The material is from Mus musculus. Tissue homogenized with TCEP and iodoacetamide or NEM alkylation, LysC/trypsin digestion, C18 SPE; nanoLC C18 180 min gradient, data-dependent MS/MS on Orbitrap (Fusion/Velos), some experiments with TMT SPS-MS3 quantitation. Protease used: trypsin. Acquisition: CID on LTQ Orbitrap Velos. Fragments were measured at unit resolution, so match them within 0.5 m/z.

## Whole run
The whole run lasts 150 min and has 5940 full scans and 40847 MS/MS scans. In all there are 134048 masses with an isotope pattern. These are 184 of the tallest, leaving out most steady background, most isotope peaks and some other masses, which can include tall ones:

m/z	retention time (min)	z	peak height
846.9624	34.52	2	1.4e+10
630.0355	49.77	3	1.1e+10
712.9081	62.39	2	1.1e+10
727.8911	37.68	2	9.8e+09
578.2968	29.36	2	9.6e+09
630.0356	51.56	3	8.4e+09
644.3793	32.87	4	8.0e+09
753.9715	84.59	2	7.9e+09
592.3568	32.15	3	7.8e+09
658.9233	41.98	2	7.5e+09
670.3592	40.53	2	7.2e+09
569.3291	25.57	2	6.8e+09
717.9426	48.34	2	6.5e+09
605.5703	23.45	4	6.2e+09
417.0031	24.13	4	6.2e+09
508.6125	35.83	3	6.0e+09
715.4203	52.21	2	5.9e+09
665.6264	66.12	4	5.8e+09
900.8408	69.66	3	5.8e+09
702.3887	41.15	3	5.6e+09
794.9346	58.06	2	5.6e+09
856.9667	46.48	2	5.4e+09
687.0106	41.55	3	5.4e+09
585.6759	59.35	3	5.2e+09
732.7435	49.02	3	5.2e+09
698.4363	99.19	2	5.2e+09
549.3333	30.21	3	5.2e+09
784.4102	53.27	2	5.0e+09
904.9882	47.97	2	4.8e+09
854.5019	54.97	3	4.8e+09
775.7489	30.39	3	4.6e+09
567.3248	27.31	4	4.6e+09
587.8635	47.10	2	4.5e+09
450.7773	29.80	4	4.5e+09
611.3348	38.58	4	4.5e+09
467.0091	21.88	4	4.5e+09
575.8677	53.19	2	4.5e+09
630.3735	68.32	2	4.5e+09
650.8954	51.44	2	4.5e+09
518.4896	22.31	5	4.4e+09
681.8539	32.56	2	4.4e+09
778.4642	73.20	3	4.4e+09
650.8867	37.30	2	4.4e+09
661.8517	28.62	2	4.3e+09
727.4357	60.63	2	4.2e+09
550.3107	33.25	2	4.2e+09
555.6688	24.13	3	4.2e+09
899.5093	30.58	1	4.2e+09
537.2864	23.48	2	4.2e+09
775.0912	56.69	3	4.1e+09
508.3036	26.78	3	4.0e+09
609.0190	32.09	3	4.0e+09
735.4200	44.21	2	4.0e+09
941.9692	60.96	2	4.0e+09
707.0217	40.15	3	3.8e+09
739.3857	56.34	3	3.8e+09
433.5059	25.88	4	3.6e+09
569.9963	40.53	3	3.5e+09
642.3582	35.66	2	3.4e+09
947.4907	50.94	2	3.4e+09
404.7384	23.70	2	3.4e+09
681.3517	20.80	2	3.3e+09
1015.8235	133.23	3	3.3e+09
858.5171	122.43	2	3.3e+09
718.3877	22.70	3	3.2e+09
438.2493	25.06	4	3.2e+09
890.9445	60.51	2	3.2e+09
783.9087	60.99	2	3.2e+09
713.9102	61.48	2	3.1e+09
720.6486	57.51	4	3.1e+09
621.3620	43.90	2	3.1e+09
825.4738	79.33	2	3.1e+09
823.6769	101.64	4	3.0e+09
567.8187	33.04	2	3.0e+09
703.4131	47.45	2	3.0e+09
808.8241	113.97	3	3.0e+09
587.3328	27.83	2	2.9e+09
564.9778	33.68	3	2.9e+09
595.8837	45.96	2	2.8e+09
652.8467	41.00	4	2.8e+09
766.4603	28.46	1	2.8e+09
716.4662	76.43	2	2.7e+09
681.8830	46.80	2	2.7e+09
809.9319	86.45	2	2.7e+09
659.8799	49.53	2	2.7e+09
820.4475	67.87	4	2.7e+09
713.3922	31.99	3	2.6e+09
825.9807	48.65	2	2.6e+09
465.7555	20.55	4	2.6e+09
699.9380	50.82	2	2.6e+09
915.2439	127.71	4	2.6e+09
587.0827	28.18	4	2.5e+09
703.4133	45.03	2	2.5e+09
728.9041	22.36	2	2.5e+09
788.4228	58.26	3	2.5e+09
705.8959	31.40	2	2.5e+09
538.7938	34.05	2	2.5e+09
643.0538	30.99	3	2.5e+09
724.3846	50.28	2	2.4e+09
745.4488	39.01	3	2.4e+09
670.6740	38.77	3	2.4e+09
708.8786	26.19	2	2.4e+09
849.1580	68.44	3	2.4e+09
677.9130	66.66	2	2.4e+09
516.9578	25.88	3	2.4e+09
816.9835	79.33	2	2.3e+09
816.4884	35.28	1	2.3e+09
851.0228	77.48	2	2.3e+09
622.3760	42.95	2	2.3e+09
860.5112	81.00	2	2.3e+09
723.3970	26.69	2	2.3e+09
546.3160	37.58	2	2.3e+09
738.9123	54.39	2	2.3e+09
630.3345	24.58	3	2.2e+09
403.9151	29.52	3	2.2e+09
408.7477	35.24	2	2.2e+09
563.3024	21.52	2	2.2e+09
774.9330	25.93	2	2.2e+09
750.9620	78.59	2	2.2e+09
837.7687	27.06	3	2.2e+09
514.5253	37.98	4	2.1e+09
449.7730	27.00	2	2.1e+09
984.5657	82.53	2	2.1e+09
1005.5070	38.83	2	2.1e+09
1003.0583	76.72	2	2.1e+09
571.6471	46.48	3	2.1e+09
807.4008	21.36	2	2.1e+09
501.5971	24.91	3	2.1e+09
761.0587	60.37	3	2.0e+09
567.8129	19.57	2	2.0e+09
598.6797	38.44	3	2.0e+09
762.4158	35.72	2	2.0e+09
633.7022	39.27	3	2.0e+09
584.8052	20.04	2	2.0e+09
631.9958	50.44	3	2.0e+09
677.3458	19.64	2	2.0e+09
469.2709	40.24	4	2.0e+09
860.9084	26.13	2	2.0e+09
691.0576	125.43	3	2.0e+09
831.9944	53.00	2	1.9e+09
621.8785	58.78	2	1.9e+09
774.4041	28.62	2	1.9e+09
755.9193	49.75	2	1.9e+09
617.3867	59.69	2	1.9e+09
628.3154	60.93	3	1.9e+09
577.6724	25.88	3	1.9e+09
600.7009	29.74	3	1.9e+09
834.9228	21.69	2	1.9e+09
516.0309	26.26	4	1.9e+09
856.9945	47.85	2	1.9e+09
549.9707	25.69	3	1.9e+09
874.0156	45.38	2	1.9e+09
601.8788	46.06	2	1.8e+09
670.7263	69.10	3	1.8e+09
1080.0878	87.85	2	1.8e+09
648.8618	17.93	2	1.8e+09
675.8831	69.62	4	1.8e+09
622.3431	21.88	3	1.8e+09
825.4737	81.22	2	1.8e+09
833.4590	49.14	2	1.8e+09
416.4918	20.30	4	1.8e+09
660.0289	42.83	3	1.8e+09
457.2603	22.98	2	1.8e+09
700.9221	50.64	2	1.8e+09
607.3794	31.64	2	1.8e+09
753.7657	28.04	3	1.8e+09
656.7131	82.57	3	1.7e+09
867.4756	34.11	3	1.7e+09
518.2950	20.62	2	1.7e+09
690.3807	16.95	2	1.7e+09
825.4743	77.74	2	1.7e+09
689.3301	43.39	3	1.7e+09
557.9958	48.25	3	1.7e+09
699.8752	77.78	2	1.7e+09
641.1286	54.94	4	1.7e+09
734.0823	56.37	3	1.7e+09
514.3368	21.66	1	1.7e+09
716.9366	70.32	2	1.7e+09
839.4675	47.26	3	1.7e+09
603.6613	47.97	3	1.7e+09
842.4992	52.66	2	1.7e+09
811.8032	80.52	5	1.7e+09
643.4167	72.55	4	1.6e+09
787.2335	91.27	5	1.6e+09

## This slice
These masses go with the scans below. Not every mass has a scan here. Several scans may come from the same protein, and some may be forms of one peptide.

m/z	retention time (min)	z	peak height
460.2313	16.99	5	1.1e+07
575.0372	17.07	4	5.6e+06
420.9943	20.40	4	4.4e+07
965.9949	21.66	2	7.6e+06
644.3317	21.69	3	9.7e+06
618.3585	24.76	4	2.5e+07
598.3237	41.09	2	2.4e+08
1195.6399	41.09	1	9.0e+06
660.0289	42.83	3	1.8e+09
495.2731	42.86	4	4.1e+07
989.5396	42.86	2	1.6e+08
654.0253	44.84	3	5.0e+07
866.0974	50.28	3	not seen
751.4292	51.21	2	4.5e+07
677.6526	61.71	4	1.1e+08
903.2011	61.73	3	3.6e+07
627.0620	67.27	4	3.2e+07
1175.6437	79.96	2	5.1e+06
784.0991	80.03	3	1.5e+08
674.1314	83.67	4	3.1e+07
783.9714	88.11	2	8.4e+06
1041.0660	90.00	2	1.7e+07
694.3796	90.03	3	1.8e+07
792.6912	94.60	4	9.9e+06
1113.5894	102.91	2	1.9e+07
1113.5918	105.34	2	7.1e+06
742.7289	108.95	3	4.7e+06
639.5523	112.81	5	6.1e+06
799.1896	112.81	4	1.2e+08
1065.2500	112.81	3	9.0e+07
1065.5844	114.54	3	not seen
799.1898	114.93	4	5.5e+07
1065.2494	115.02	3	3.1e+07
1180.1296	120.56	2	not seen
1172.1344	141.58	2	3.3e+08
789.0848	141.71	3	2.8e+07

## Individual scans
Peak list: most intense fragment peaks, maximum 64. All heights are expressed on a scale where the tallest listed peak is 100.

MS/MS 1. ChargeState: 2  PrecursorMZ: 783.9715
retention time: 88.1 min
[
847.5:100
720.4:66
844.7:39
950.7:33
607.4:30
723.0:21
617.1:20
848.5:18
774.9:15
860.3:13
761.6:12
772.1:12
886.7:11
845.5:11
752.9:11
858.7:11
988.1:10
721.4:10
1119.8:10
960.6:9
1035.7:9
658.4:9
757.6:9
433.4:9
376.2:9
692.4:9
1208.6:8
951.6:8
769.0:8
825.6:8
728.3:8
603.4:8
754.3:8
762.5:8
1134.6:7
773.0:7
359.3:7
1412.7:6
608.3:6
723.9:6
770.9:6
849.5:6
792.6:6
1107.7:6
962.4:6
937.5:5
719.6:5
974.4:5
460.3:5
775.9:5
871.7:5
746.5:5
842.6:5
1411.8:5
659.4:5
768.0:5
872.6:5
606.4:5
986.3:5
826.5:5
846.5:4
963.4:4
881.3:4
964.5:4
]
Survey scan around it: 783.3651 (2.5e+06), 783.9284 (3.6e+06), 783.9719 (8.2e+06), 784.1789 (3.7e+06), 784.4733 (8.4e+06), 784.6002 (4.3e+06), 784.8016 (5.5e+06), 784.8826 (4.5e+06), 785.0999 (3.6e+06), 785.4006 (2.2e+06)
Shortlist:
#1 [TMT6plex]-ETFIPFGIGK[TMT6plex] - confident, 99%
Labelled peaks:
m/z 376.2: y1
m/z 433.4: y2
m/z 460.3: b2
m/z 603.4: y4
m/z 607.4: b3
m/z 608.3: b3 iso1
m/z 692.4: a4
m/z 720.4: b4
m/z 721.4: b4 iso1
m/z 774.9: parent-H2O++
m/z 847.5: y6
m/z 848.5: y6 iso1
m/z 960.6: y7
m/z 964.5: b6
m/z 1107.7: y8
m/z 1134.6: b8
m/z 1208.6: y9

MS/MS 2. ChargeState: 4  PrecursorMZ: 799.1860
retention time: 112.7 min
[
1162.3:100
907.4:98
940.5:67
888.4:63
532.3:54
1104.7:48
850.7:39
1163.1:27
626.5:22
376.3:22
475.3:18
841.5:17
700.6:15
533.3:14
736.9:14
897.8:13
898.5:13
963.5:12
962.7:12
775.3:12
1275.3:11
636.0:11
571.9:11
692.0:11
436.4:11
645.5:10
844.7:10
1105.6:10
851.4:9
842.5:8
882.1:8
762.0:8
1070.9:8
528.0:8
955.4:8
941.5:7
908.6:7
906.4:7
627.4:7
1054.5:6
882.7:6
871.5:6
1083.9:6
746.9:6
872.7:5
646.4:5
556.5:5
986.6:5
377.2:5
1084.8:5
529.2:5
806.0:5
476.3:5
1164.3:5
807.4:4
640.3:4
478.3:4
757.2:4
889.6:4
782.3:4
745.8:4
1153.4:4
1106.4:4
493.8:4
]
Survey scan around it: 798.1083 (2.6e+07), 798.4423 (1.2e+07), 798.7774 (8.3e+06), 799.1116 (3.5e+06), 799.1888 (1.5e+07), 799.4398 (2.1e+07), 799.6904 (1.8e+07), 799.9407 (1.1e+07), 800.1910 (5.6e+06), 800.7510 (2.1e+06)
Shortlist:
#1 [TMT6plex]-GEETPVIVGSALC[Nethylmaleimide]ALEQRDPELGVK[TMT6plex] - confident, 99%
Labelled peaks:
m/z 376.3: y1
m/z 377.2: y1 iso1
m/z 436.4: y6++
m/z 475.3: y2
m/z 476.3: y2 iso1
m/z 493.8: y7++
m/z 532.3: y3
m/z 533.3: y3 iso1
m/z 571.9: y8++
m/z 636.0: y9++
m/z 645.5: y4
m/z 692.0: b12++
m/z 700.6: y10++
m/z 806.0: b13++
m/z 841.5: b14++
m/z 871.5: y6
m/z 906.4: y13++
m/z 955.4: b7
m/z 962.7: b16++
m/z 963.5: y14++
m/z 986.6: y7
m/z 1054.5: b8
m/z 1104.7: b18++
m/z 1162.3: b19++

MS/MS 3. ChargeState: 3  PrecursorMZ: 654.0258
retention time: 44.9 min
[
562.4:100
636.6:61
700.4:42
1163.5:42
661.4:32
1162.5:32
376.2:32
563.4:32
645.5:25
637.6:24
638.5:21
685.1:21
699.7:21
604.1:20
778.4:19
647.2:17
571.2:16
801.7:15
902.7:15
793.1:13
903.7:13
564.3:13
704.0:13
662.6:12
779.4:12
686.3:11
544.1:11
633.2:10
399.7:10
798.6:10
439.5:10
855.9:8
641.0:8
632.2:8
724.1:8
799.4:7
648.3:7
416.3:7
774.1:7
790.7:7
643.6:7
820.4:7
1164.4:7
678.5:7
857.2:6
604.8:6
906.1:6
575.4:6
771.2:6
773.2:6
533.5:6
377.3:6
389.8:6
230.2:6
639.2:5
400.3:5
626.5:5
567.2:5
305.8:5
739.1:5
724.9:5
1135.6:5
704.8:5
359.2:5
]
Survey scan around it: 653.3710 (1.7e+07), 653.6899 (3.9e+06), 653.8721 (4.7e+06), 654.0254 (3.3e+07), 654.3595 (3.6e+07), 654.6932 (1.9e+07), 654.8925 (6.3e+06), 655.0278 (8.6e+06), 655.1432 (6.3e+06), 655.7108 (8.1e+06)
Shortlist:
#1 [TMT6plex]-EGPPPAVD[Dehydrated]GMHVWK[TMT6plex] - probable, 85%
Labelled peaks:
m/z 376.2: y1
m/z 377.3: y1 iso1
m/z 399.7: y4++
m/z 416.3: b2
m/z 439.5: b7++
m/z 562.4: y2
m/z 563.4: y2 iso1
m/z 661.4: y3
m/z 662.6: y3 iso1
m/z 699.7: b12++
m/z 778.4: b6
m/z 779.4: b6 iso1
m/z 793.1: b13++
m/z 798.6: y4
m/z 801.7: y13++
m/z 1162.5: b10

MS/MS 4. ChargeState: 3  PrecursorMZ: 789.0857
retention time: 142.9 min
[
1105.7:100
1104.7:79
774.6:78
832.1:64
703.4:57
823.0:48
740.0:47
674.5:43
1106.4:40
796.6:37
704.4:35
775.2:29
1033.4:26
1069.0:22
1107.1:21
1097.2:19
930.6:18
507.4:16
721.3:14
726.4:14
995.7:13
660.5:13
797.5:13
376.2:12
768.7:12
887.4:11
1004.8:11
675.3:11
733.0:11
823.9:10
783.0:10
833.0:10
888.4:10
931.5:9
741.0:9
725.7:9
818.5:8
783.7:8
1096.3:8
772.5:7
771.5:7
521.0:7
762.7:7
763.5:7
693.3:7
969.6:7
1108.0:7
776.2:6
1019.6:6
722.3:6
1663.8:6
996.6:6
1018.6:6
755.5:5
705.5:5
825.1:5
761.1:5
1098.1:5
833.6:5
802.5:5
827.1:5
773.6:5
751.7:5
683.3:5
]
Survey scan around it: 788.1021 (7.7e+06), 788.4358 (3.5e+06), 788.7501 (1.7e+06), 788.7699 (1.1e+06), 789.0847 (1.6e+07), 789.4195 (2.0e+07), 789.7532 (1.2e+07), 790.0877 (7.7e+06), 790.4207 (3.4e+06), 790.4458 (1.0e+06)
Shortlist:
#1 [TMT6plex]-AGFSETFLNEMIAPVMK[TMT6plex] plus a sodium ion in place of a proton (+21.982 Da), site not determined - probable, 90%
Labelled peaks:
m/z 376.2: y1
m/z 507.4: y2
m/z 674.5: b10++
m/z 693.3: a5
m/z 703.4: y4
m/z 721.3: b5
m/z 722.3: b5 iso1
m/z 740.0: b11++
m/z 772.5: y11++
m/z 774.6: y5
m/z 796.6: b12++
m/z 823.0: y12++
m/z 832.1: b13++
m/z 887.4: y13++
m/z 969.6: b7
m/z 995.7: b16++ or y15-H2O++
m/z 1004.8: y15++
m/z 1018.6: y7
m/z 1033.4: y16++

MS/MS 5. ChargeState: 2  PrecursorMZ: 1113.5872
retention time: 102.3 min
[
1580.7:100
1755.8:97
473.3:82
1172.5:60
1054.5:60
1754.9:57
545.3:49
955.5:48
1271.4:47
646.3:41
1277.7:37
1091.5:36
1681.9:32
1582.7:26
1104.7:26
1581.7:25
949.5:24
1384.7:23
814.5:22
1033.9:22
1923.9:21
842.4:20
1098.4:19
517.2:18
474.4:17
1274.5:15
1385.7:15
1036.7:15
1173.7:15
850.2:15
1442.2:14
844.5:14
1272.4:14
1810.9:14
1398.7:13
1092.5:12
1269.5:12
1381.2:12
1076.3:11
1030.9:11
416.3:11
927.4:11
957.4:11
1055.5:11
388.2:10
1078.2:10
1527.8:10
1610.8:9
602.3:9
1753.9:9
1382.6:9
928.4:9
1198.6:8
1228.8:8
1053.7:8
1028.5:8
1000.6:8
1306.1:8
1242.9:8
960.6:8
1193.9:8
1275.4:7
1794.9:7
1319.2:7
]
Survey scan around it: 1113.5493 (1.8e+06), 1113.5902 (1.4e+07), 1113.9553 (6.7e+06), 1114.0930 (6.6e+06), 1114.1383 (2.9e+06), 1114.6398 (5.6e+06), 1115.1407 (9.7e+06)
Shortlist:
#1 [TMT6plex]-GEETPVIVGSALC[Nethylmaleimide]ALEQR - confident, 99%
Labelled peaks:
m/z 388.2: a2
m/z 416.3: b2
m/z 517.2: a3
m/z 545.3: y4 or b3
m/z 646.3: b4
m/z 814.5: a6
m/z 842.4: b6
m/z 844.5: y6
m/z 927.4: a7
m/z 955.5: b7
m/z 957.4: y7
m/z 1028.5: y8
m/z 1036.7: b8-H2O
m/z 1054.5: b8
m/z 1055.5: b8 iso1
m/z 1098.4: y9-NH3
m/z 1104.7: parent-H2O++
m/z 1172.5: y10
m/z 1173.7: y10 iso1
m/z 1198.6: b10
m/z 1269.5: b11
m/z 1271.4: y11
m/z 1272.4: y11 iso1
m/z 1382.6: b12
m/z 1384.7: y12
m/z 1385.7: y12 iso1
m/z 1580.7: y14
m/z 1581.7: y14 iso1
m/z 1610.8: b13
m/z 1681.9: y15
m/z 1794.9: b15
m/z 1810.9: y16
m/z 1923.9: b16

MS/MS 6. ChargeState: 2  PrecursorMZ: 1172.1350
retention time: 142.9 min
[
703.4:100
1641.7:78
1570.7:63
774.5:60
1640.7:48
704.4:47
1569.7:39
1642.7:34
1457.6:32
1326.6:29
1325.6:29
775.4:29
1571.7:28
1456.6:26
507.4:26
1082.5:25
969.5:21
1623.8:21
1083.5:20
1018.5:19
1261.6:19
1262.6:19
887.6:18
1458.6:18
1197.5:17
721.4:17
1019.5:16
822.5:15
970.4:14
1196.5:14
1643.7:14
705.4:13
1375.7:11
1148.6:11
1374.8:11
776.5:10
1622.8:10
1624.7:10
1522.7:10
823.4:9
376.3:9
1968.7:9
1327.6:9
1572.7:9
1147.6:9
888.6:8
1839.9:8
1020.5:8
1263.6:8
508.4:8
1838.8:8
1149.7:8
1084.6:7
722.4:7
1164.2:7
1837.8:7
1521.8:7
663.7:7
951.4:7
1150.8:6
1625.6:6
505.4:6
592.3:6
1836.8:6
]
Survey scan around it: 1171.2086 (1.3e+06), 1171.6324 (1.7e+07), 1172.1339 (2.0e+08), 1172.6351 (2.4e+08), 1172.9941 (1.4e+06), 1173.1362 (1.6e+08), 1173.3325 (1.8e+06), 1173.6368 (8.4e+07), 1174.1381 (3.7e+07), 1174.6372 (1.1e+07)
Relative to scan 4, this peptide measures about 21.98 Da lighter. The peaks in common include scan 4's b5, b7, y1, y2, y4, y5 and y7.
Shortlist:
#1 [TMT6plex]-AGFSETFLNEMIAPVMK[TMT6plex] - confident, 99%
Labelled peaks:
m/z 376.3: y1
m/z 505.4: b3
m/z 507.4: y2
m/z 508.4: y2 iso1
m/z 592.3: b4
m/z 703.4: y4
m/z 704.4: y4 iso1
m/z 721.4: b5
m/z 722.4: b5 iso1
m/z 774.5: y5
m/z 775.4: y5 iso1
m/z 822.5: b6
m/z 823.4: b6 iso1
m/z 887.6: y6
m/z 888.6: y6 iso1
m/z 951.4: b7-H2O
m/z 969.5: b7
m/z 970.4: b7 iso1
m/z 1018.5: y7
m/z 1019.5: y7 iso1
m/z 1082.5: b8
m/z 1083.5: b8 iso1
m/z 1147.6: y8
m/z 1196.5: b9
m/z 1261.6: y9
m/z 1262.6: y9 iso1
m/z 1325.6: b10
m/z 1326.6: b10 iso1
m/z 1374.8: y10
m/z 1375.7: y10 iso1
m/z 1456.6: b11
m/z 1521.8: y11
m/z 1569.7: b12
m/z 1622.8: y12
m/z 1623.8: b13-NH3
m/z 1624.7: b13-NH3 iso1
m/z 1640.7: b13
m/z 1836.8: b15
m/z 1837.8: b15 iso1

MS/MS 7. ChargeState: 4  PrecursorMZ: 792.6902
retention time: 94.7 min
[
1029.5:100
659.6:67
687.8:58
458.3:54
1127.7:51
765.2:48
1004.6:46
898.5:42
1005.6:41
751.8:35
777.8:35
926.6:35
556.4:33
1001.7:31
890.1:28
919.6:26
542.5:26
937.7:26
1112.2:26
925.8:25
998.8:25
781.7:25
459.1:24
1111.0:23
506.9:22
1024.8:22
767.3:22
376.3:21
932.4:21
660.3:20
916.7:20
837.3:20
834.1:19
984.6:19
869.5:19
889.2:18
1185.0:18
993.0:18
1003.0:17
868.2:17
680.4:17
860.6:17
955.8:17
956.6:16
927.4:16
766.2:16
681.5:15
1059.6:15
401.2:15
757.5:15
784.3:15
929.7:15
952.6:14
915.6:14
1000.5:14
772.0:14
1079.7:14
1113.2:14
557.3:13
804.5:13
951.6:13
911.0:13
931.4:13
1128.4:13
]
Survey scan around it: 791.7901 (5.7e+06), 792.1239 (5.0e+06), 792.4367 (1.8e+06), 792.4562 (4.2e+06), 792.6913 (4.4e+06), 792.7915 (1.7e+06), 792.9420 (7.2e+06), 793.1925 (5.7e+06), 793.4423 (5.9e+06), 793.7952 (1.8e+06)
Shortlist:
#1 [TMT6plex]-K[TMT6plex]TLNPVFDQSFDFSVSLPEVQRR - confident, 99%
Labelled peaks:
m/z 659.6: y11++
m/z 687.8: y5
m/z 751.8: b9++
m/z 834.1: y14++
m/z 955.8: y16++
m/z 1029.5: y17++
m/z 1112.2: b6
m/z 1113.2: b6 iso1

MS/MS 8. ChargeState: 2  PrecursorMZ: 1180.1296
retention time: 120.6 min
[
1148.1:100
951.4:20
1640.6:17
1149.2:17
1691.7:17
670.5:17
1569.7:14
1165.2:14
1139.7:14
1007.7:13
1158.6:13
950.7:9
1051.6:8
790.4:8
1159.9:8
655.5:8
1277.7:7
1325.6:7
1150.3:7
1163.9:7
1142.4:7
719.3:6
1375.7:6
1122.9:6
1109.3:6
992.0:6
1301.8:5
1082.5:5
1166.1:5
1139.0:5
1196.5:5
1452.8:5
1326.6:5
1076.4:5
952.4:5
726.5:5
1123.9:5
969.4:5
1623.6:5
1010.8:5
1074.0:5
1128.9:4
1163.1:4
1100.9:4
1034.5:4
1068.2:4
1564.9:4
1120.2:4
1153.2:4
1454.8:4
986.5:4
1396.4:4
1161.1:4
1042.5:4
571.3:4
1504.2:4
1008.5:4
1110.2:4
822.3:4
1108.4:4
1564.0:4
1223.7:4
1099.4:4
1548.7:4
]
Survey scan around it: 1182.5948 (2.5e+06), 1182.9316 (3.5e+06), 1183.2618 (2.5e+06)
Against scan 6, the neutral mass is about 15.99 Da heavier. Shared peaks include scan 6's b6, b7, b8, b9, b10, b12 and b13. Shifted by that mass: scan 6's y4 to 719.3, y5 to 790.4, y7 to 1034.5, y9 to 1277.7.
Shortlist:
#1 [TMT6plex]-AGFSETFLNEMIAPVM[Oxidation]K[TMT6plex] - probable, 90%
Labelled peaks:
m/z 719.3: y4
m/z 790.4: y5
m/z 822.3: b6
m/z 951.4: b7-H2O
m/z 952.4: b7-H2O iso1
m/z 969.4: b7
m/z 1034.5: y7
m/z 1082.5: b8
m/z 1196.5: b9
m/z 1277.7: y9
m/z 1325.6: b10
m/z 1326.6: b10 iso1
m/z 1569.7: b12
m/z 1623.6: b13-NH3
m/z 1640.6: b13

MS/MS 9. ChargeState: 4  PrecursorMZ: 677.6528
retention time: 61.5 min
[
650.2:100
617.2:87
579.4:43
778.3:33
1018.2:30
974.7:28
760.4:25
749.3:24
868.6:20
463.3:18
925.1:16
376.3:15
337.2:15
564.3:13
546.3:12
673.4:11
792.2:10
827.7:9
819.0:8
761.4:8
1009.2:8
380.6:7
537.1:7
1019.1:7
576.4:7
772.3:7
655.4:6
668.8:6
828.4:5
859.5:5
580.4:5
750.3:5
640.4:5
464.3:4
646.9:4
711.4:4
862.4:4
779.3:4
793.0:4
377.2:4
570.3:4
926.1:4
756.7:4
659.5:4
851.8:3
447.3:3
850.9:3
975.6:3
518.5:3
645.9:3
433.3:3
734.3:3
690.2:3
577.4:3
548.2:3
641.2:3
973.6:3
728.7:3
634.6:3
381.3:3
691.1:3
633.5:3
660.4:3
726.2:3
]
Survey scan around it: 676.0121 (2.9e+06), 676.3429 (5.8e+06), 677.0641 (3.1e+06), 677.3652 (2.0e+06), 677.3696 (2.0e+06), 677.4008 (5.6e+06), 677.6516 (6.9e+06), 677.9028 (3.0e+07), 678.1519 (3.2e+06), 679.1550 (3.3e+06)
Shortlist:
#1 [TMT6plex]-GGPEK[TMT6plex]HEVTGWVLVSPLSK[TMT6plex] - confident, 99%
Labelled peaks:
m/z 337.2: y4++
m/z 376.3: y1
m/z 377.2: y1 iso1
m/z 463.3: y2
m/z 546.3: b11+++
m/z 570.3: b4
m/z 576.4: y3
m/z 577.4: y3 iso1
m/z 579.4: b12+++
m/z 617.2: b13+++
m/z 650.2: b14+++
m/z 655.4: y4-H2O
m/z 673.4: y4
m/z 760.4: y5
m/z 761.4: y5 iso1
m/z 778.3: b18+++
m/z 819.0: b11++
m/z 859.5: y6
m/z 868.6: b12++
m/z 925.1: b13++
m/z 974.7: b14++
m/z 1009.2: b15-H2O++
m/z 1018.2: b15++

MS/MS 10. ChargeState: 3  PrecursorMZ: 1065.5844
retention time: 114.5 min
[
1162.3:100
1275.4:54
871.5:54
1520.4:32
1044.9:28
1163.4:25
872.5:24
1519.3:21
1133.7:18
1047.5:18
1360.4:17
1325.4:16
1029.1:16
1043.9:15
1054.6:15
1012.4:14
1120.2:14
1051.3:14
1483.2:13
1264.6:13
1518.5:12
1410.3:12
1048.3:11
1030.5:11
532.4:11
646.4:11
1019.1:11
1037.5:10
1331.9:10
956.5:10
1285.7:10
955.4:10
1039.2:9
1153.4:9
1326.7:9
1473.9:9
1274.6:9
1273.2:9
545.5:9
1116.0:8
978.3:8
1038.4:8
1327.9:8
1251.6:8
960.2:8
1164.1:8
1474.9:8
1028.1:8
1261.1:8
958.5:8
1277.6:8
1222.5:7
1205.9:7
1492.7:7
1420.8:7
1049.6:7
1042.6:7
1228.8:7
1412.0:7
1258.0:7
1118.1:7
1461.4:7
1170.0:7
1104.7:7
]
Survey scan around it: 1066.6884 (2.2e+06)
Shortlist:
#1 [TMT6plex]-GEETPVIVGSALC[Nethylmaleimide]ALEQRDPELGVK[TMT6plex] with an M+1 precursor - probable, 90%
Labelled peaks:
m/z 532.4: y3
m/z 646.4: b4
m/z 871.5: y6
m/z 872.5: y6 iso1
m/z 955.4: b7
m/z 1054.6: b8
m/z 1104.7: b18++
m/z 1120.2: y18++
m/z 1162.3: b19++
m/z 1251.6: b11-H2O
m/z 1274.6: y21++
m/z 1275.4: b21++
m/z 1325.4: y22++
m/z 1331.9: b22++
m/z 1360.4: b23++

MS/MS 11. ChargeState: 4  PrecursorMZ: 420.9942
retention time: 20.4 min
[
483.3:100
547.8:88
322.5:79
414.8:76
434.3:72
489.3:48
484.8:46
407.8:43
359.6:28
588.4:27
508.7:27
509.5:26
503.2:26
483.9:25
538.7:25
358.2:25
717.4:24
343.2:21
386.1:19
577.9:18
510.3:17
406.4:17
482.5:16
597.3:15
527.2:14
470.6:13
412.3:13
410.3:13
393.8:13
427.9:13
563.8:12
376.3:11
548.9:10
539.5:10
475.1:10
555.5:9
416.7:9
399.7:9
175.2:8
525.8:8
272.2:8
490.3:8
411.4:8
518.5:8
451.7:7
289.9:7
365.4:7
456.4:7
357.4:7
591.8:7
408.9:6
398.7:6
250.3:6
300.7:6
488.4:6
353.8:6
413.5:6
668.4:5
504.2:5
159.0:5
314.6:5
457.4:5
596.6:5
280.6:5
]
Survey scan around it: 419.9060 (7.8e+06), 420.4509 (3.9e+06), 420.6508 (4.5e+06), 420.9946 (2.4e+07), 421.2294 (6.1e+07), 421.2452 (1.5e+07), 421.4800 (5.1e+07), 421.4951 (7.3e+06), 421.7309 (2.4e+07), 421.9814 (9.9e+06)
Shortlist:
#1 [TMT6plex]-LREGEPGWVRPR - confident, 99%
Labelled peaks:
m/z 159.0: W immonium
m/z 175.2: y1
m/z 250.3: b2++
m/z 272.2: y2
m/z 343.2: b1 or b4++
m/z 357.4: y5++
m/z 386.1: y6++
m/z 407.8: b5++
m/z 410.3: y3-H2O
m/z 416.7: parent-H2O++++
m/z 434.3: y7++
m/z 456.4: b6++
m/z 484.8: b7++
m/z 510.3: y4-NH3
m/z 527.2: y4 or y9++
m/z 577.9: b8++
m/z 591.8: y10++
m/z 668.4: b4-NH3

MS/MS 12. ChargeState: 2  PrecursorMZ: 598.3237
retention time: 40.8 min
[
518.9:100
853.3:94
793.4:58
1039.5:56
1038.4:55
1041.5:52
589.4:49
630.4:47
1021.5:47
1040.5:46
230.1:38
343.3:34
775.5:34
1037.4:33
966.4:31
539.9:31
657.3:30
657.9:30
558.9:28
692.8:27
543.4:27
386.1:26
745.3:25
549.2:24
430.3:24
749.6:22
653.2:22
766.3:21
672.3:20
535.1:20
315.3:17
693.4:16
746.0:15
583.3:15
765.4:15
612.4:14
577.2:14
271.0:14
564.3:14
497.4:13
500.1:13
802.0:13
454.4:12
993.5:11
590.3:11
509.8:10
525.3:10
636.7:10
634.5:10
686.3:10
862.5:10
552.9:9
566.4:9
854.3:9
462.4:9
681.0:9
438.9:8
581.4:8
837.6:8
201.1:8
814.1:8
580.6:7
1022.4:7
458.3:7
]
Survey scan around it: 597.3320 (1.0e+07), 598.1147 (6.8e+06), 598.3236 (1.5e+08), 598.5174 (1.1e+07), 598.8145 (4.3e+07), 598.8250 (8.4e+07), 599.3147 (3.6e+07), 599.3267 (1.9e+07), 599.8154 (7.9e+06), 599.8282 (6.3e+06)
Shortlist:
#1 [TMT6plex]-LSISYC[Nethylmaleimide]R - confident, 99%
Labelled peaks:
m/z 315.3: a1
m/z 343.3: b1
m/z 386.1: y2-NH3
m/z 430.3: b2
m/z 525.3: b3-H2O
m/z 543.4: b3
m/z 549.2: y3-NH3
m/z 589.4: parent-H2O++
m/z 612.4: b4-H2O
m/z 630.4: b4
m/z 653.2: y4
m/z 765.4: a5
m/z 766.3: y5
m/z 775.5: b5-H2O
m/z 793.4: b5
m/z 853.3: y6
m/z 854.3: y6 iso1
m/z 993.5: a6
m/z 1021.5: b6
m/z 1022.4: b6 iso1

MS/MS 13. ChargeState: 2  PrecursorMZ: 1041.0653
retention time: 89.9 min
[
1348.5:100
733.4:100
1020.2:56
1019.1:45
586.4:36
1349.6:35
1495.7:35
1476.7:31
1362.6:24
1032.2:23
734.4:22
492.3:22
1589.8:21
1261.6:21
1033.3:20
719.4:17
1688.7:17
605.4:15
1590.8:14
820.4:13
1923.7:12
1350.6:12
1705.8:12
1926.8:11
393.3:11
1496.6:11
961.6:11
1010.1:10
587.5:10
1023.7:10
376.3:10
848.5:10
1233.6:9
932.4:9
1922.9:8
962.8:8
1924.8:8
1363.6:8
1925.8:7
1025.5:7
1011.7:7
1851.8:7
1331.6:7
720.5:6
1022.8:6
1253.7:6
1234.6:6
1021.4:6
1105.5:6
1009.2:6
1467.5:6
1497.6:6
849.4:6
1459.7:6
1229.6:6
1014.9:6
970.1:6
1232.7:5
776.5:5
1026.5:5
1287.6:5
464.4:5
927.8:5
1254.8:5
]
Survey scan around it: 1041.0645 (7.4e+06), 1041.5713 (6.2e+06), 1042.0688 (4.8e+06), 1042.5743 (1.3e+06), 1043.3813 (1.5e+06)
Shortlist:
#1 [TMT6plex]-YVLNTC[Nethylmaleimide]GQDFPLK[TMT6plex] - confident, 99%
Labelled peaks:
m/z 376.3: y1
m/z 393.3: b1
m/z 464.4: a2
m/z 492.3: b2
m/z 586.4: y3
m/z 587.5: y3 iso1
m/z 605.4: b3
m/z 719.4: b4
m/z 720.5: b4 iso1
m/z 733.4: y4
m/z 734.4: y4 iso1
m/z 820.4: b5
m/z 848.5: y5
m/z 849.4: y5 iso1
m/z 1032.2: parent-H2O++
m/z 1105.5: b7
m/z 1233.6: b8
m/z 1234.6: b8 iso1
m/z 1261.6: y8
m/z 1331.6: b9-NH3
m/z 1348.5: b9
m/z 1349.6: b9 iso1
m/z 1362.6: y9
m/z 1363.6: y9 iso1
m/z 1459.7: y10-NH3
m/z 1476.7: y10
m/z 1495.7: b10
m/z 1496.6: b10 iso1
m/z 1589.8: y11
m/z 1590.8: y11 iso1
m/z 1688.7: y12 or b12-NH3
m/z 1705.8: b12

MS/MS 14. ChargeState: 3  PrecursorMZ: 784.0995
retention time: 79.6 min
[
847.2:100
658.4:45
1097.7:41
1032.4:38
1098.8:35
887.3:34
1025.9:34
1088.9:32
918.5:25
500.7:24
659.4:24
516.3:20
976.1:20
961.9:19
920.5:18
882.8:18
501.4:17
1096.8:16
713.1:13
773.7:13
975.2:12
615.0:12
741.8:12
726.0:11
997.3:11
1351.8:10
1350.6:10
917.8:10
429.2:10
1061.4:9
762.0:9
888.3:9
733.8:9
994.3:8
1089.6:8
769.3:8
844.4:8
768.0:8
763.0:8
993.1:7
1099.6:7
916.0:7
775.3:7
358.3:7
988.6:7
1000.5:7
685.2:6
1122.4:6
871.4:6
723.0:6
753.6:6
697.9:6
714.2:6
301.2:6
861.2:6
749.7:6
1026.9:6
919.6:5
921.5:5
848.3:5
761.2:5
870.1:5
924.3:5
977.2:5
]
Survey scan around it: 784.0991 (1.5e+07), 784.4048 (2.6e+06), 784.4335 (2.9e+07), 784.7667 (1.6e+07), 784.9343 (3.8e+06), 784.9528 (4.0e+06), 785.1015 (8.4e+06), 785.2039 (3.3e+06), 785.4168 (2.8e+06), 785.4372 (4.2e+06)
Shortlist:
#1 [TMT6plex]-AGASPPPVSELDRADAWLLR - confident, 99%
Labelled peaks:
m/z 301.2: b1
m/z 358.3: b2
m/z 429.2: b3
m/z 500.7: y8++
m/z 516.3: b4
m/z 615.0: y10++
m/z 658.4: y5
m/z 659.4: y5 iso1
m/z 723.0: y12++
m/z 844.4: y7
m/z 847.2: b15++
m/z 882.8: b16++
m/z 918.5: y16++
m/z 961.9: y17++
m/z 997.3: y18++
m/z 1000.5: y8
m/z 1025.9: y19++
m/z 1032.4: b18++
m/z 1088.9: b19++
m/z 1122.4: b10
m/z 1350.6: b12
m/z 1351.8: b12 iso1

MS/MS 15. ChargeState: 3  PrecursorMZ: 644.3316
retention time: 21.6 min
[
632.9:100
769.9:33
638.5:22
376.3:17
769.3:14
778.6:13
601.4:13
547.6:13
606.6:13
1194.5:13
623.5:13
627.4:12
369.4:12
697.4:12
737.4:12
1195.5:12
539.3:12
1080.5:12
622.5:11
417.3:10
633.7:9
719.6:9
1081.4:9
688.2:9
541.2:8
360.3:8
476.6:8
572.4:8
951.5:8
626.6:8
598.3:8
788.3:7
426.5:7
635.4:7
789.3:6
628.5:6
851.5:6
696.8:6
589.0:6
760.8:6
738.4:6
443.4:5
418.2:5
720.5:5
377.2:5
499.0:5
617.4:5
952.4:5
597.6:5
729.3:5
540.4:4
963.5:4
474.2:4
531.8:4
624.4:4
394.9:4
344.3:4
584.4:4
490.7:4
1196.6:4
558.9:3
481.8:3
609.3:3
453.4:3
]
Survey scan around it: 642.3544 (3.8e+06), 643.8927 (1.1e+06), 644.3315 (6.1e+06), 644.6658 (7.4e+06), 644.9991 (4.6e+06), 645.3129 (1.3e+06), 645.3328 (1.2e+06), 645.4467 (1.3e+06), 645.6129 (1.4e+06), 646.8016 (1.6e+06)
Shortlist:
#1 [TMT6plex]-MQQNGYENPTYK[TMT6plex] - confident, 99%
Labelled peaks:
m/z 369.4: y4++
m/z 376.3: y1
m/z 377.2: y1 iso1
m/z 490.7: y6++
m/z 539.3: y2
m/z 540.4: y2 iso1
m/z 541.2: b7++
m/z 572.4: y7++
m/z 617.4: b3
m/z 638.5: parent-H2O+++
m/z 696.8: b10++
m/z 737.4: y4
m/z 738.4: y4 iso1
m/z 769.3: b11-H2O++
m/z 778.6: b11++
m/z 788.3: b5
m/z 851.5: y5
m/z 951.5: b6
m/z 952.4: b6 iso1
m/z 963.5: y6-NH3
m/z 1080.5: b7
m/z 1081.4: b7 iso1
m/z 1194.5: b8
m/z 1195.5: b8 iso1

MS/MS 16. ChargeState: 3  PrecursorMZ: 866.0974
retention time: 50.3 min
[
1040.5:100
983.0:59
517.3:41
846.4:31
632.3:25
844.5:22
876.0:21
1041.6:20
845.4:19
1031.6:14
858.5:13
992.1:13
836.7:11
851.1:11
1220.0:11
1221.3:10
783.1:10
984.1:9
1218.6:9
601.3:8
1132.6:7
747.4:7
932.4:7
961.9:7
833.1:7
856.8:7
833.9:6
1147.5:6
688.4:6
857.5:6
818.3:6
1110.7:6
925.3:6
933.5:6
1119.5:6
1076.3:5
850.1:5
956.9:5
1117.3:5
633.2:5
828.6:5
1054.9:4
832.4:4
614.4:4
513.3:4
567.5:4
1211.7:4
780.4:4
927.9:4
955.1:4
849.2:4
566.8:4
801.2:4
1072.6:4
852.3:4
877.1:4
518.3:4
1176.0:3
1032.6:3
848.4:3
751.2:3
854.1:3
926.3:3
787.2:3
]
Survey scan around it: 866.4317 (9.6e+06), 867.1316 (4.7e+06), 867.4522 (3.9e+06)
Shortlist:
#1 [TMT6plex]-EEAESTLQSFRQDVDN[Deamidated]ASLAR - confident, 98%
Labelled peaks:
m/z 517.3: y5
m/z 518.3: y5 iso1
m/z 632.3: y6
m/z 633.2: y6 iso1
m/z 688.4: b4
m/z 846.4: y8
m/z 858.5: b6-H2O
m/z 876.0: b13++
m/z 955.1: y17++
m/z 983.0: b15++
m/z 1031.6: b16-H2O++
m/z 1040.5: b16++
m/z 1211.7: b20++

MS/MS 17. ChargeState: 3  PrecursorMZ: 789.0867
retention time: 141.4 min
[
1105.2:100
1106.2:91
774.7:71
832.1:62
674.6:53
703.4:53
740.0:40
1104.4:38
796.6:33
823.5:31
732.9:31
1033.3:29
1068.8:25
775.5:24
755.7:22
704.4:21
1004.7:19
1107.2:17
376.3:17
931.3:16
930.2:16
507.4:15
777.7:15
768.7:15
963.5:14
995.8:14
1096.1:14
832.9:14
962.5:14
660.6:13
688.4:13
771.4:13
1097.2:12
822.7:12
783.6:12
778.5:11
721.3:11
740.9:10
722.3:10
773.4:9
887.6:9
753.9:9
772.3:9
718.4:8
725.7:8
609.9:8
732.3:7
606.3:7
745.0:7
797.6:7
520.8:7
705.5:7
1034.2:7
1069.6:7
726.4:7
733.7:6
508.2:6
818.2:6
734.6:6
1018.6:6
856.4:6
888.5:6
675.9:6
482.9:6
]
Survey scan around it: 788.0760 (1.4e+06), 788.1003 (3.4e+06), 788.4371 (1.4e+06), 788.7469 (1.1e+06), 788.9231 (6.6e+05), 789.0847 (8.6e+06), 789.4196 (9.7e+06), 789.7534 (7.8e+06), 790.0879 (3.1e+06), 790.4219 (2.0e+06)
Shortlist: no peptide assigned

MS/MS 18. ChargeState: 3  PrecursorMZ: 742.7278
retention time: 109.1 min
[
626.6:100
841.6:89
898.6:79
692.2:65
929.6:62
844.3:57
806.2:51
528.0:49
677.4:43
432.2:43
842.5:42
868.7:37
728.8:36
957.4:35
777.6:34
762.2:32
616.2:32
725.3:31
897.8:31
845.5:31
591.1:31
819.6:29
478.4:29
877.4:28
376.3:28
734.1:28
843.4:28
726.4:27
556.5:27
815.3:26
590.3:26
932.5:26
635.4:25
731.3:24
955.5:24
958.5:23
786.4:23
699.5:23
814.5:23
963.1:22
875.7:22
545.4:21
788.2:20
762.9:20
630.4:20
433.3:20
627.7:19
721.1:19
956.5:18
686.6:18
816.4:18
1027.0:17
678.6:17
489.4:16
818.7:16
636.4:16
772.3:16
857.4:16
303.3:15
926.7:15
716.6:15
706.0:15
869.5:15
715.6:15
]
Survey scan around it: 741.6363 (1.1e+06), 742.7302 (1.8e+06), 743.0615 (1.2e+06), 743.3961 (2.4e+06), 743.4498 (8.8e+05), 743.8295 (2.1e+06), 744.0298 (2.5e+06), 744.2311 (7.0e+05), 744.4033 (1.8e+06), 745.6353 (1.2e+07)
The same neutral mass as scan 5, at another charge, but 7 min later. The peaks in common include that scan's b7, y6 and y7.
Shortlist:
#1 [TMT6plex]-GEETPVIVGSALC[Nethylmaleimide]ALEQR - probable, 90%
Labelled peaks:
m/z 432.2: y3
m/z 545.4: y4
m/z 556.5: b9++
m/z 616.2: y5
m/z 635.4: b11++
m/z 806.2: b13++
m/z 841.6: y15++ or b14++
m/z 844.3: y6
m/z 845.5: y6 iso1
m/z 897.8: b15++
m/z 955.5: b7
m/z 956.5: b7 iso1
m/z 957.4: y7
m/z 958.5: y7 iso1
m/z 1027.0: b17++

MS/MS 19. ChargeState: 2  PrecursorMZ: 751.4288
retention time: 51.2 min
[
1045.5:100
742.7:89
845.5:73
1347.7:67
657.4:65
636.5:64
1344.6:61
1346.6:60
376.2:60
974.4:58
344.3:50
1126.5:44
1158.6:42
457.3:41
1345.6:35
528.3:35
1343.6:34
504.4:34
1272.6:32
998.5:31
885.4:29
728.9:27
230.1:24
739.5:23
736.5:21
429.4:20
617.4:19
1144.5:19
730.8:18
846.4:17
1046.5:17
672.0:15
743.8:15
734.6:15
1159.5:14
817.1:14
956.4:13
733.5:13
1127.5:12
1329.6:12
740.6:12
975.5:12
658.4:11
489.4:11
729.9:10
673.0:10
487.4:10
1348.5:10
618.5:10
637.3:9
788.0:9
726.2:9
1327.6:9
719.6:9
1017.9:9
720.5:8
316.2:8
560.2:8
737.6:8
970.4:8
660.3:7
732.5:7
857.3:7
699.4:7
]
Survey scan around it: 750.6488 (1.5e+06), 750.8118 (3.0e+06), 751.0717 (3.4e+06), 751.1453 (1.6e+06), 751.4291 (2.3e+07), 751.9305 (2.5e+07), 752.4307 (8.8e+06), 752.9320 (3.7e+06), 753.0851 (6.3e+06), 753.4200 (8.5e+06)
Shortlist:
#1 [TMT6plex]-NLAEC[Nethylmaleimide]LQK[TMT6plex] - confident, 99%
Labelled peaks:
m/z 316.2: a1
m/z 344.3: b1
m/z 376.2: y1
m/z 429.4: a2
m/z 457.3: b2
m/z 487.4: y2-NH3
m/z 504.4: y2
m/z 528.3: b3
m/z 617.4: y3
m/z 618.5: y3 iso1
m/z 657.4: b4
m/z 658.4: b4 iso1
m/z 742.7: parent-H2O++
m/z 845.5: y4
m/z 846.4: y4 iso1
m/z 857.3: a5
m/z 885.4: b5
m/z 956.4: y5-H2O
m/z 970.4: a6
m/z 974.4: y5
m/z 975.5: y5 iso1
m/z 998.5: b6
m/z 1045.5: y6
m/z 1046.5: y6 iso1
m/z 1126.5: b7
m/z 1127.5: b7 iso1
m/z 1158.6: y7
m/z 1159.5: y7 iso1

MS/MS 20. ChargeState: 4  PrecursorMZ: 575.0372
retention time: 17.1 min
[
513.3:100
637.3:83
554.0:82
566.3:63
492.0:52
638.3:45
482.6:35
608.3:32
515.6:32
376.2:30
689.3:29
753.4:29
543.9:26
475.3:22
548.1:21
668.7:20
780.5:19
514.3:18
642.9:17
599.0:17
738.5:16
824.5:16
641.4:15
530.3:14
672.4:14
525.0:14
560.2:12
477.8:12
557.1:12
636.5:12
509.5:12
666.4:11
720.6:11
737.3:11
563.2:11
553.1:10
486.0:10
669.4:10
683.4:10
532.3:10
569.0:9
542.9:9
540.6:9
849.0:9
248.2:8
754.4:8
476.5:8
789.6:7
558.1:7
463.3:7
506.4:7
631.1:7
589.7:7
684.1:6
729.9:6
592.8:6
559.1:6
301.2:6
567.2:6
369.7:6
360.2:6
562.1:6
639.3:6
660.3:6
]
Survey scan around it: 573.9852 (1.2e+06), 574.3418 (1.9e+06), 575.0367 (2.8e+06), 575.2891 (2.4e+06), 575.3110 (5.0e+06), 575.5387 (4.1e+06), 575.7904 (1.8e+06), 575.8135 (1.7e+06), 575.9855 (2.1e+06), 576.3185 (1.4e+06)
Shortlist:
#1 [TMT6plex]-HYAHTDC[Nethylmaleimide]PGHADYVK[TMT6plex] - confident, 99%
Labelled peaks:
m/z 301.2: b3++
m/z 369.7: b4++
m/z 376.2: y1
m/z 475.3: y2
m/z 476.5: y2 iso1
m/z 477.8: b6++
m/z 492.0: b10+++
m/z 515.6: b11+++
m/z 530.3: b2
m/z 554.0: b12+++
m/z 566.3: y12+++
m/z 608.3: b13+++
m/z 668.7: b9++
m/z 672.4: y9++
m/z 729.9: y10++
m/z 737.3: b10++
m/z 738.5: b4
m/z 753.4: y4
m/z 754.4: y4 iso1
m/z 780.5: y11++
m/z 824.5: y5
m/z 849.0: y12++

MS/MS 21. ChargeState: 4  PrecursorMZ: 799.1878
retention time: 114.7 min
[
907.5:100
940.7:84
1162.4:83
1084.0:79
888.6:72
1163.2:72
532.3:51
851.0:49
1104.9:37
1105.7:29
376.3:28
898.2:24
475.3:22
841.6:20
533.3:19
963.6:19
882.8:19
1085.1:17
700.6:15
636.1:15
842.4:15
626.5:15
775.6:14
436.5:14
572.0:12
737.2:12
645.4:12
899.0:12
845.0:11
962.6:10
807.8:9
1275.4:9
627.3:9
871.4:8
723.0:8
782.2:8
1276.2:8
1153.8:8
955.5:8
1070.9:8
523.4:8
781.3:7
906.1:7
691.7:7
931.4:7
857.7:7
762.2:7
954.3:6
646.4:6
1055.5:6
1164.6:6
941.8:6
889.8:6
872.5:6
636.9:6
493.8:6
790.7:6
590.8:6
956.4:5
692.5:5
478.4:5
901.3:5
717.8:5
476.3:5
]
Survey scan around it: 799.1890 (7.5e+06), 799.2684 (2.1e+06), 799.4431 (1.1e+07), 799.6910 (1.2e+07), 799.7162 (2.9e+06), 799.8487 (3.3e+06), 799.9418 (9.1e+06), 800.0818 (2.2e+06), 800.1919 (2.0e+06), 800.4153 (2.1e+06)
Same precursor as scan 2, but 2 min later. Shared peaks include that scan's y3, y4, y6, y6++, y7++, y8++, y9++ and y10++.
Shortlist:
#1 [TMT6plex]-GEETPVIVGSALC[Nethylmaleimide]ALEQRDPELGVK[TMT6plex] - confident, 99%
Labelled peaks:
m/z 376.3: y1
m/z 436.5: y6++
m/z 475.3: y2
m/z 476.3: y2 iso1
m/z 493.8: y7++
m/z 532.3: y3
m/z 533.3: y3 iso1
m/z 572.0: y8++
m/z 636.1: y9++
m/z 645.4: y4
m/z 700.6: y10++
m/z 841.6: b14++
m/z 842.4: b6
m/z 871.4: y6
m/z 872.5: y6 iso1
m/z 955.5: b7
m/z 956.4: b7 iso1
m/z 962.6: b16++
m/z 1070.9: y17++
m/z 1104.9: b18++
m/z 1162.4: b19++
m/z 1275.4: b21++

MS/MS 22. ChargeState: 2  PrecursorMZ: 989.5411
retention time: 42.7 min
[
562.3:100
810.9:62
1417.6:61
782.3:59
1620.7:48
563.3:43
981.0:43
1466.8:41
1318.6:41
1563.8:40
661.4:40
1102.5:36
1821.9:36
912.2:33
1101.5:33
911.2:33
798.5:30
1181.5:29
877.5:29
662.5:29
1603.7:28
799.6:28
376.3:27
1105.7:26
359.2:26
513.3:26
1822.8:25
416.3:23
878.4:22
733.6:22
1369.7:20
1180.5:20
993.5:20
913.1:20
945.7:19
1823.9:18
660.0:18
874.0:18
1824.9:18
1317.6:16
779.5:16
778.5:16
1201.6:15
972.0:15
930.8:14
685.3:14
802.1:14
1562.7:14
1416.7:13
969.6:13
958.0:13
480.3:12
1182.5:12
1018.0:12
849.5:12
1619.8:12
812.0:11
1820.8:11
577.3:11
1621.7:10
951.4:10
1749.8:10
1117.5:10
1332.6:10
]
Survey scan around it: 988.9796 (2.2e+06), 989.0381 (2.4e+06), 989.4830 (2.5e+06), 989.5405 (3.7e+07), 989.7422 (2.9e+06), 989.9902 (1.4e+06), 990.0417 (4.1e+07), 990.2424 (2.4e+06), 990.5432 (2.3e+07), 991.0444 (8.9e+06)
Against scan 3, this peptide measures about 18.01 Da heavier. Recurring here: scan 3's b2, b6, y1, y2, y3 and y4. Moved by the same mass, divided by the ion's charge: scan 3's b10 to 1180.5, y13++ to 810.9.
Shortlist:
#1 [TMT6plex]-EGPPPAVDGMHVWK[TMT6plex] - confident, 99%
Labelled peaks:
m/z 359.2: b1
m/z 376.3: y1
m/z 416.3: b2
m/z 513.3: b3
m/z 562.3: y2
m/z 563.3: y2 iso1
m/z 661.4: y3
m/z 733.6: y11++
m/z 778.5: b6
m/z 782.3: y12++
m/z 798.5: y4
m/z 810.9: y13++
m/z 849.5: a7
m/z 877.5: b7
m/z 969.6: y6-NH3
m/z 1101.5: y7
m/z 1180.5: b10
m/z 1317.6: b11
m/z 1416.7: b12
m/z 1562.7: y12
m/z 1619.8: y13

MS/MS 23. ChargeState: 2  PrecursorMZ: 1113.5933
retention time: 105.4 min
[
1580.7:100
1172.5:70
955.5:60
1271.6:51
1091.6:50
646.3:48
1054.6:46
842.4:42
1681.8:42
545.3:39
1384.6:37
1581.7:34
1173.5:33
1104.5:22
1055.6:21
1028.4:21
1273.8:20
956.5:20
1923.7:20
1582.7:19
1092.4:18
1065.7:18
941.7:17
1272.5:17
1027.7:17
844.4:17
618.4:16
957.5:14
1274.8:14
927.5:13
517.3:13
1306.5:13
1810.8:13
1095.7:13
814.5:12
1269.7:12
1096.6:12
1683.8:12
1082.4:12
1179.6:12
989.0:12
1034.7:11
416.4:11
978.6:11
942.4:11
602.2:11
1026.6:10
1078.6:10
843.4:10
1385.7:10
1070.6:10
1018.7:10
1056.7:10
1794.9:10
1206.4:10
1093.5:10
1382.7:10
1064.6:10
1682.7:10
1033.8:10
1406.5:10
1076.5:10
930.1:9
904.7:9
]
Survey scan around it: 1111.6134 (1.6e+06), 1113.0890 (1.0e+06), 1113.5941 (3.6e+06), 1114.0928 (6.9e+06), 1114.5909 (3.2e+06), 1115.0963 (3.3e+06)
The same neutral mass as scan 18, in a different charge state, but 4 min earlier. The peaks in common include scan 18's b7, y4 and y6.
Shortlist:
#1 [TMT6plex]-GEETPVIVGSALC[Nethylmaleimide]ALEQR - confident, 99%
Labelled peaks:
m/z 517.3: a3
m/z 545.3: y4
m/z 646.3: b4
m/z 814.5: a6
m/z 842.4: b6
m/z 843.4: b6 iso1
m/z 844.4: y6
m/z 927.5: a7
m/z 955.5: b7
m/z 956.5: b7 iso1
m/z 1028.4: y8
m/z 1054.6: b8
m/z 1055.6: b8 iso1
m/z 1104.5: parent-H2O++
m/z 1172.5: y10
m/z 1173.5: y10 iso1
m/z 1269.7: b11
m/z 1271.6: y11
m/z 1272.5: y11 iso1
m/z 1382.7: b12
m/z 1384.6: y12
m/z 1385.7: y12 iso1
m/z 1580.7: y14
m/z 1581.7: y14 iso1
m/z 1681.8: y15 or b14
m/z 1794.9: b15
m/z 1810.8: y16

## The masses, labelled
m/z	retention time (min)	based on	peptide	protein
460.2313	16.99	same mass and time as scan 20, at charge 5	[TMT6plex]-HYAHTDC[Nethylmaleimide]PGHADYVK[TMT6plex]	Tufm
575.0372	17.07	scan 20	[TMT6plex]-HYAHTDC[Nethylmaleimide]PGHADYVK[TMT6plex]	Tufm
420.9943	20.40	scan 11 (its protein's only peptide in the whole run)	[TMT6plex]-LREGEPGWVRPR	B3gat3 (rests on one peptide)
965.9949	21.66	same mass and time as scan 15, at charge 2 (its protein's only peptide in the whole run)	[TMT6plex]-MQQNGYENPTYK[TMT6plex]	App (rests on one peptide)
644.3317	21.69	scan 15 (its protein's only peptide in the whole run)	[TMT6plex]-MQQNGYENPTYK[TMT6plex]	App (rests on one peptide)
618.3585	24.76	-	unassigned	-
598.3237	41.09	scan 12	[TMT6plex]-LSISYC[Nethylmaleimide]R	Mrpl58
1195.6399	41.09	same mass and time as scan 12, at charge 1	[TMT6plex]-LSISYC[Nethylmaleimide]R	Mrpl58
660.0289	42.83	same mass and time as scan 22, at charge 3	[TMT6plex]-EGPPPAVDGMHVWK[TMT6plex]	Pcyox1
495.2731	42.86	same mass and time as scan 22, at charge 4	[TMT6plex]-EGPPPAVDGMHVWK[TMT6plex]	Pcyox1
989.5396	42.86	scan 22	[TMT6plex]-EGPPPAVDGMHVWK[TMT6plex]	Pcyox1
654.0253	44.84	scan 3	[TMT6plex]-EGPPPAVD[Dehydrated]GMHVWK[TMT6plex]	Pcyox1
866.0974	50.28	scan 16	[TMT6plex]-EEAESTLQSFRQDVDN[Deamidated]ASLAR	Vim
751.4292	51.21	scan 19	[TMT6plex]-NLAEC[Nethylmaleimide]LQK[TMT6plex]	Mrpl58
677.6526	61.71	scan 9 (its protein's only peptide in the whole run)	[TMT6plex]-GGPEK[TMT6plex]HEVTGWVLVSPLSK[TMT6plex]	Igfbp7 (rests on one peptide)
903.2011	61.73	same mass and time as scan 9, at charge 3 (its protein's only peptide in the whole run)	[TMT6plex]-GGPEK[TMT6plex]HEVTGWVLVSPLSK[TMT6plex]	Igfbp7 (rests on one peptide)
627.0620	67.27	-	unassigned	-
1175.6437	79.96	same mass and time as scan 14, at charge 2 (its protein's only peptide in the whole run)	[TMT6plex]-AGASPPPVSELDRADAWLLR	Tmem160 (rests on one peptide)
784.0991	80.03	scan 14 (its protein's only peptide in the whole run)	[TMT6plex]-AGASPPPVSELDRADAWLLR	Tmem160 (rests on one peptide)
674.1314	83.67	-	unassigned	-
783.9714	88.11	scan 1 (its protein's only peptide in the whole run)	[TMT6plex]-ETFIPFGIGK[TMT6plex]	Cyp2u1 (rests on one peptide)
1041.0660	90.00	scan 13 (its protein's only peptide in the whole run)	[TMT6plex]-YVLNTC[Nethylmaleimide]GQDFPLK[TMT6plex]	Gcnt2 (rests on one peptide)
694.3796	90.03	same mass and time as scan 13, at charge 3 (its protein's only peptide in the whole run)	[TMT6plex]-YVLNTC[Nethylmaleimide]GQDFPLK[TMT6plex]	Gcnt2 (rests on one peptide)
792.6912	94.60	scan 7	[TMT6plex]-K[TMT6plex]TLNPVFDQSFDFSVSLPEVQRR	Esyt2
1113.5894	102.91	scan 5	[TMT6plex]-GEETPVIVGSALC[Nethylmaleimide]ALEQR	Tufm
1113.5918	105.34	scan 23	[TMT6plex]-GEETPVIVGSALC[Nethylmaleimide]ALEQR	Tufm
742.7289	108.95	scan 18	[TMT6plex]-GEETPVIVGSALC[Nethylmaleimide]ALEQR	Tufm
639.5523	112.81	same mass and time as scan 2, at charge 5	[TMT6plex]-GEETPVIVGSALC[Nethylmaleimide]ALEQRDPELGVK[TMT6plex]	Tufm
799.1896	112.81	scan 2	[TMT6plex]-GEETPVIVGSALC[Nethylmaleimide]ALEQRDPELGVK[TMT6plex]	Tufm
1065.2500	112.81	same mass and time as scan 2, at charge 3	[TMT6plex]-GEETPVIVGSALC[Nethylmaleimide]ALEQRDPELGVK[TMT6plex]	Tufm
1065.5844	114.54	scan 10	[TMT6plex]-GEETPVIVGSALC[Nethylmaleimide]ALEQRDPELGVK[TMT6plex] with an M+1 precursor	Tufm
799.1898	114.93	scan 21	[TMT6plex]-GEETPVIVGSALC[Nethylmaleimide]ALEQRDPELGVK[TMT6plex]	Tufm
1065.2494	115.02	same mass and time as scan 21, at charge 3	[TMT6plex]-GEETPVIVGSALC[Nethylmaleimide]ALEQRDPELGVK[TMT6plex]	Tufm
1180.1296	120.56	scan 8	[TMT6plex]-AGFSETFLNEMIAPVM[Oxidation]K[TMT6plex]	Pcyox1
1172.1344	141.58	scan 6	[TMT6plex]-AGFSETFLNEMIAPVMK[TMT6plex]	Pcyox1
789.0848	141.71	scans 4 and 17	[TMT6plex]-AGFSETFLNEMIAPVMK[TMT6plex] and a sodium ion in place of a proton (+21.982 Da), position not fixed by the fragments	Pcyox1

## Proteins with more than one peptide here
- Scans 2, 5, 10, 18, 20, 21 and 23: 3 peptides of Elongation factor Tu, mitochondrial (Tufm, Q8BFR5). These scans cover residues 121-135 and 210-234 of its 452 residues.
- Scans 3, 4, 6, 8 and 22: 2 peptides of Prenylcysteine oxidase 1 (Pcyox1, Q9CQF9). These scans cover residues 206-222 and 393-406 of its 505 residues.
- Scans 12 and 19: 2 peptides of Large ribosomal subunit protein mL62 (Mrpl58, Q8R035). These scans cover residues 77-83 and 146-153 of its 206 residues.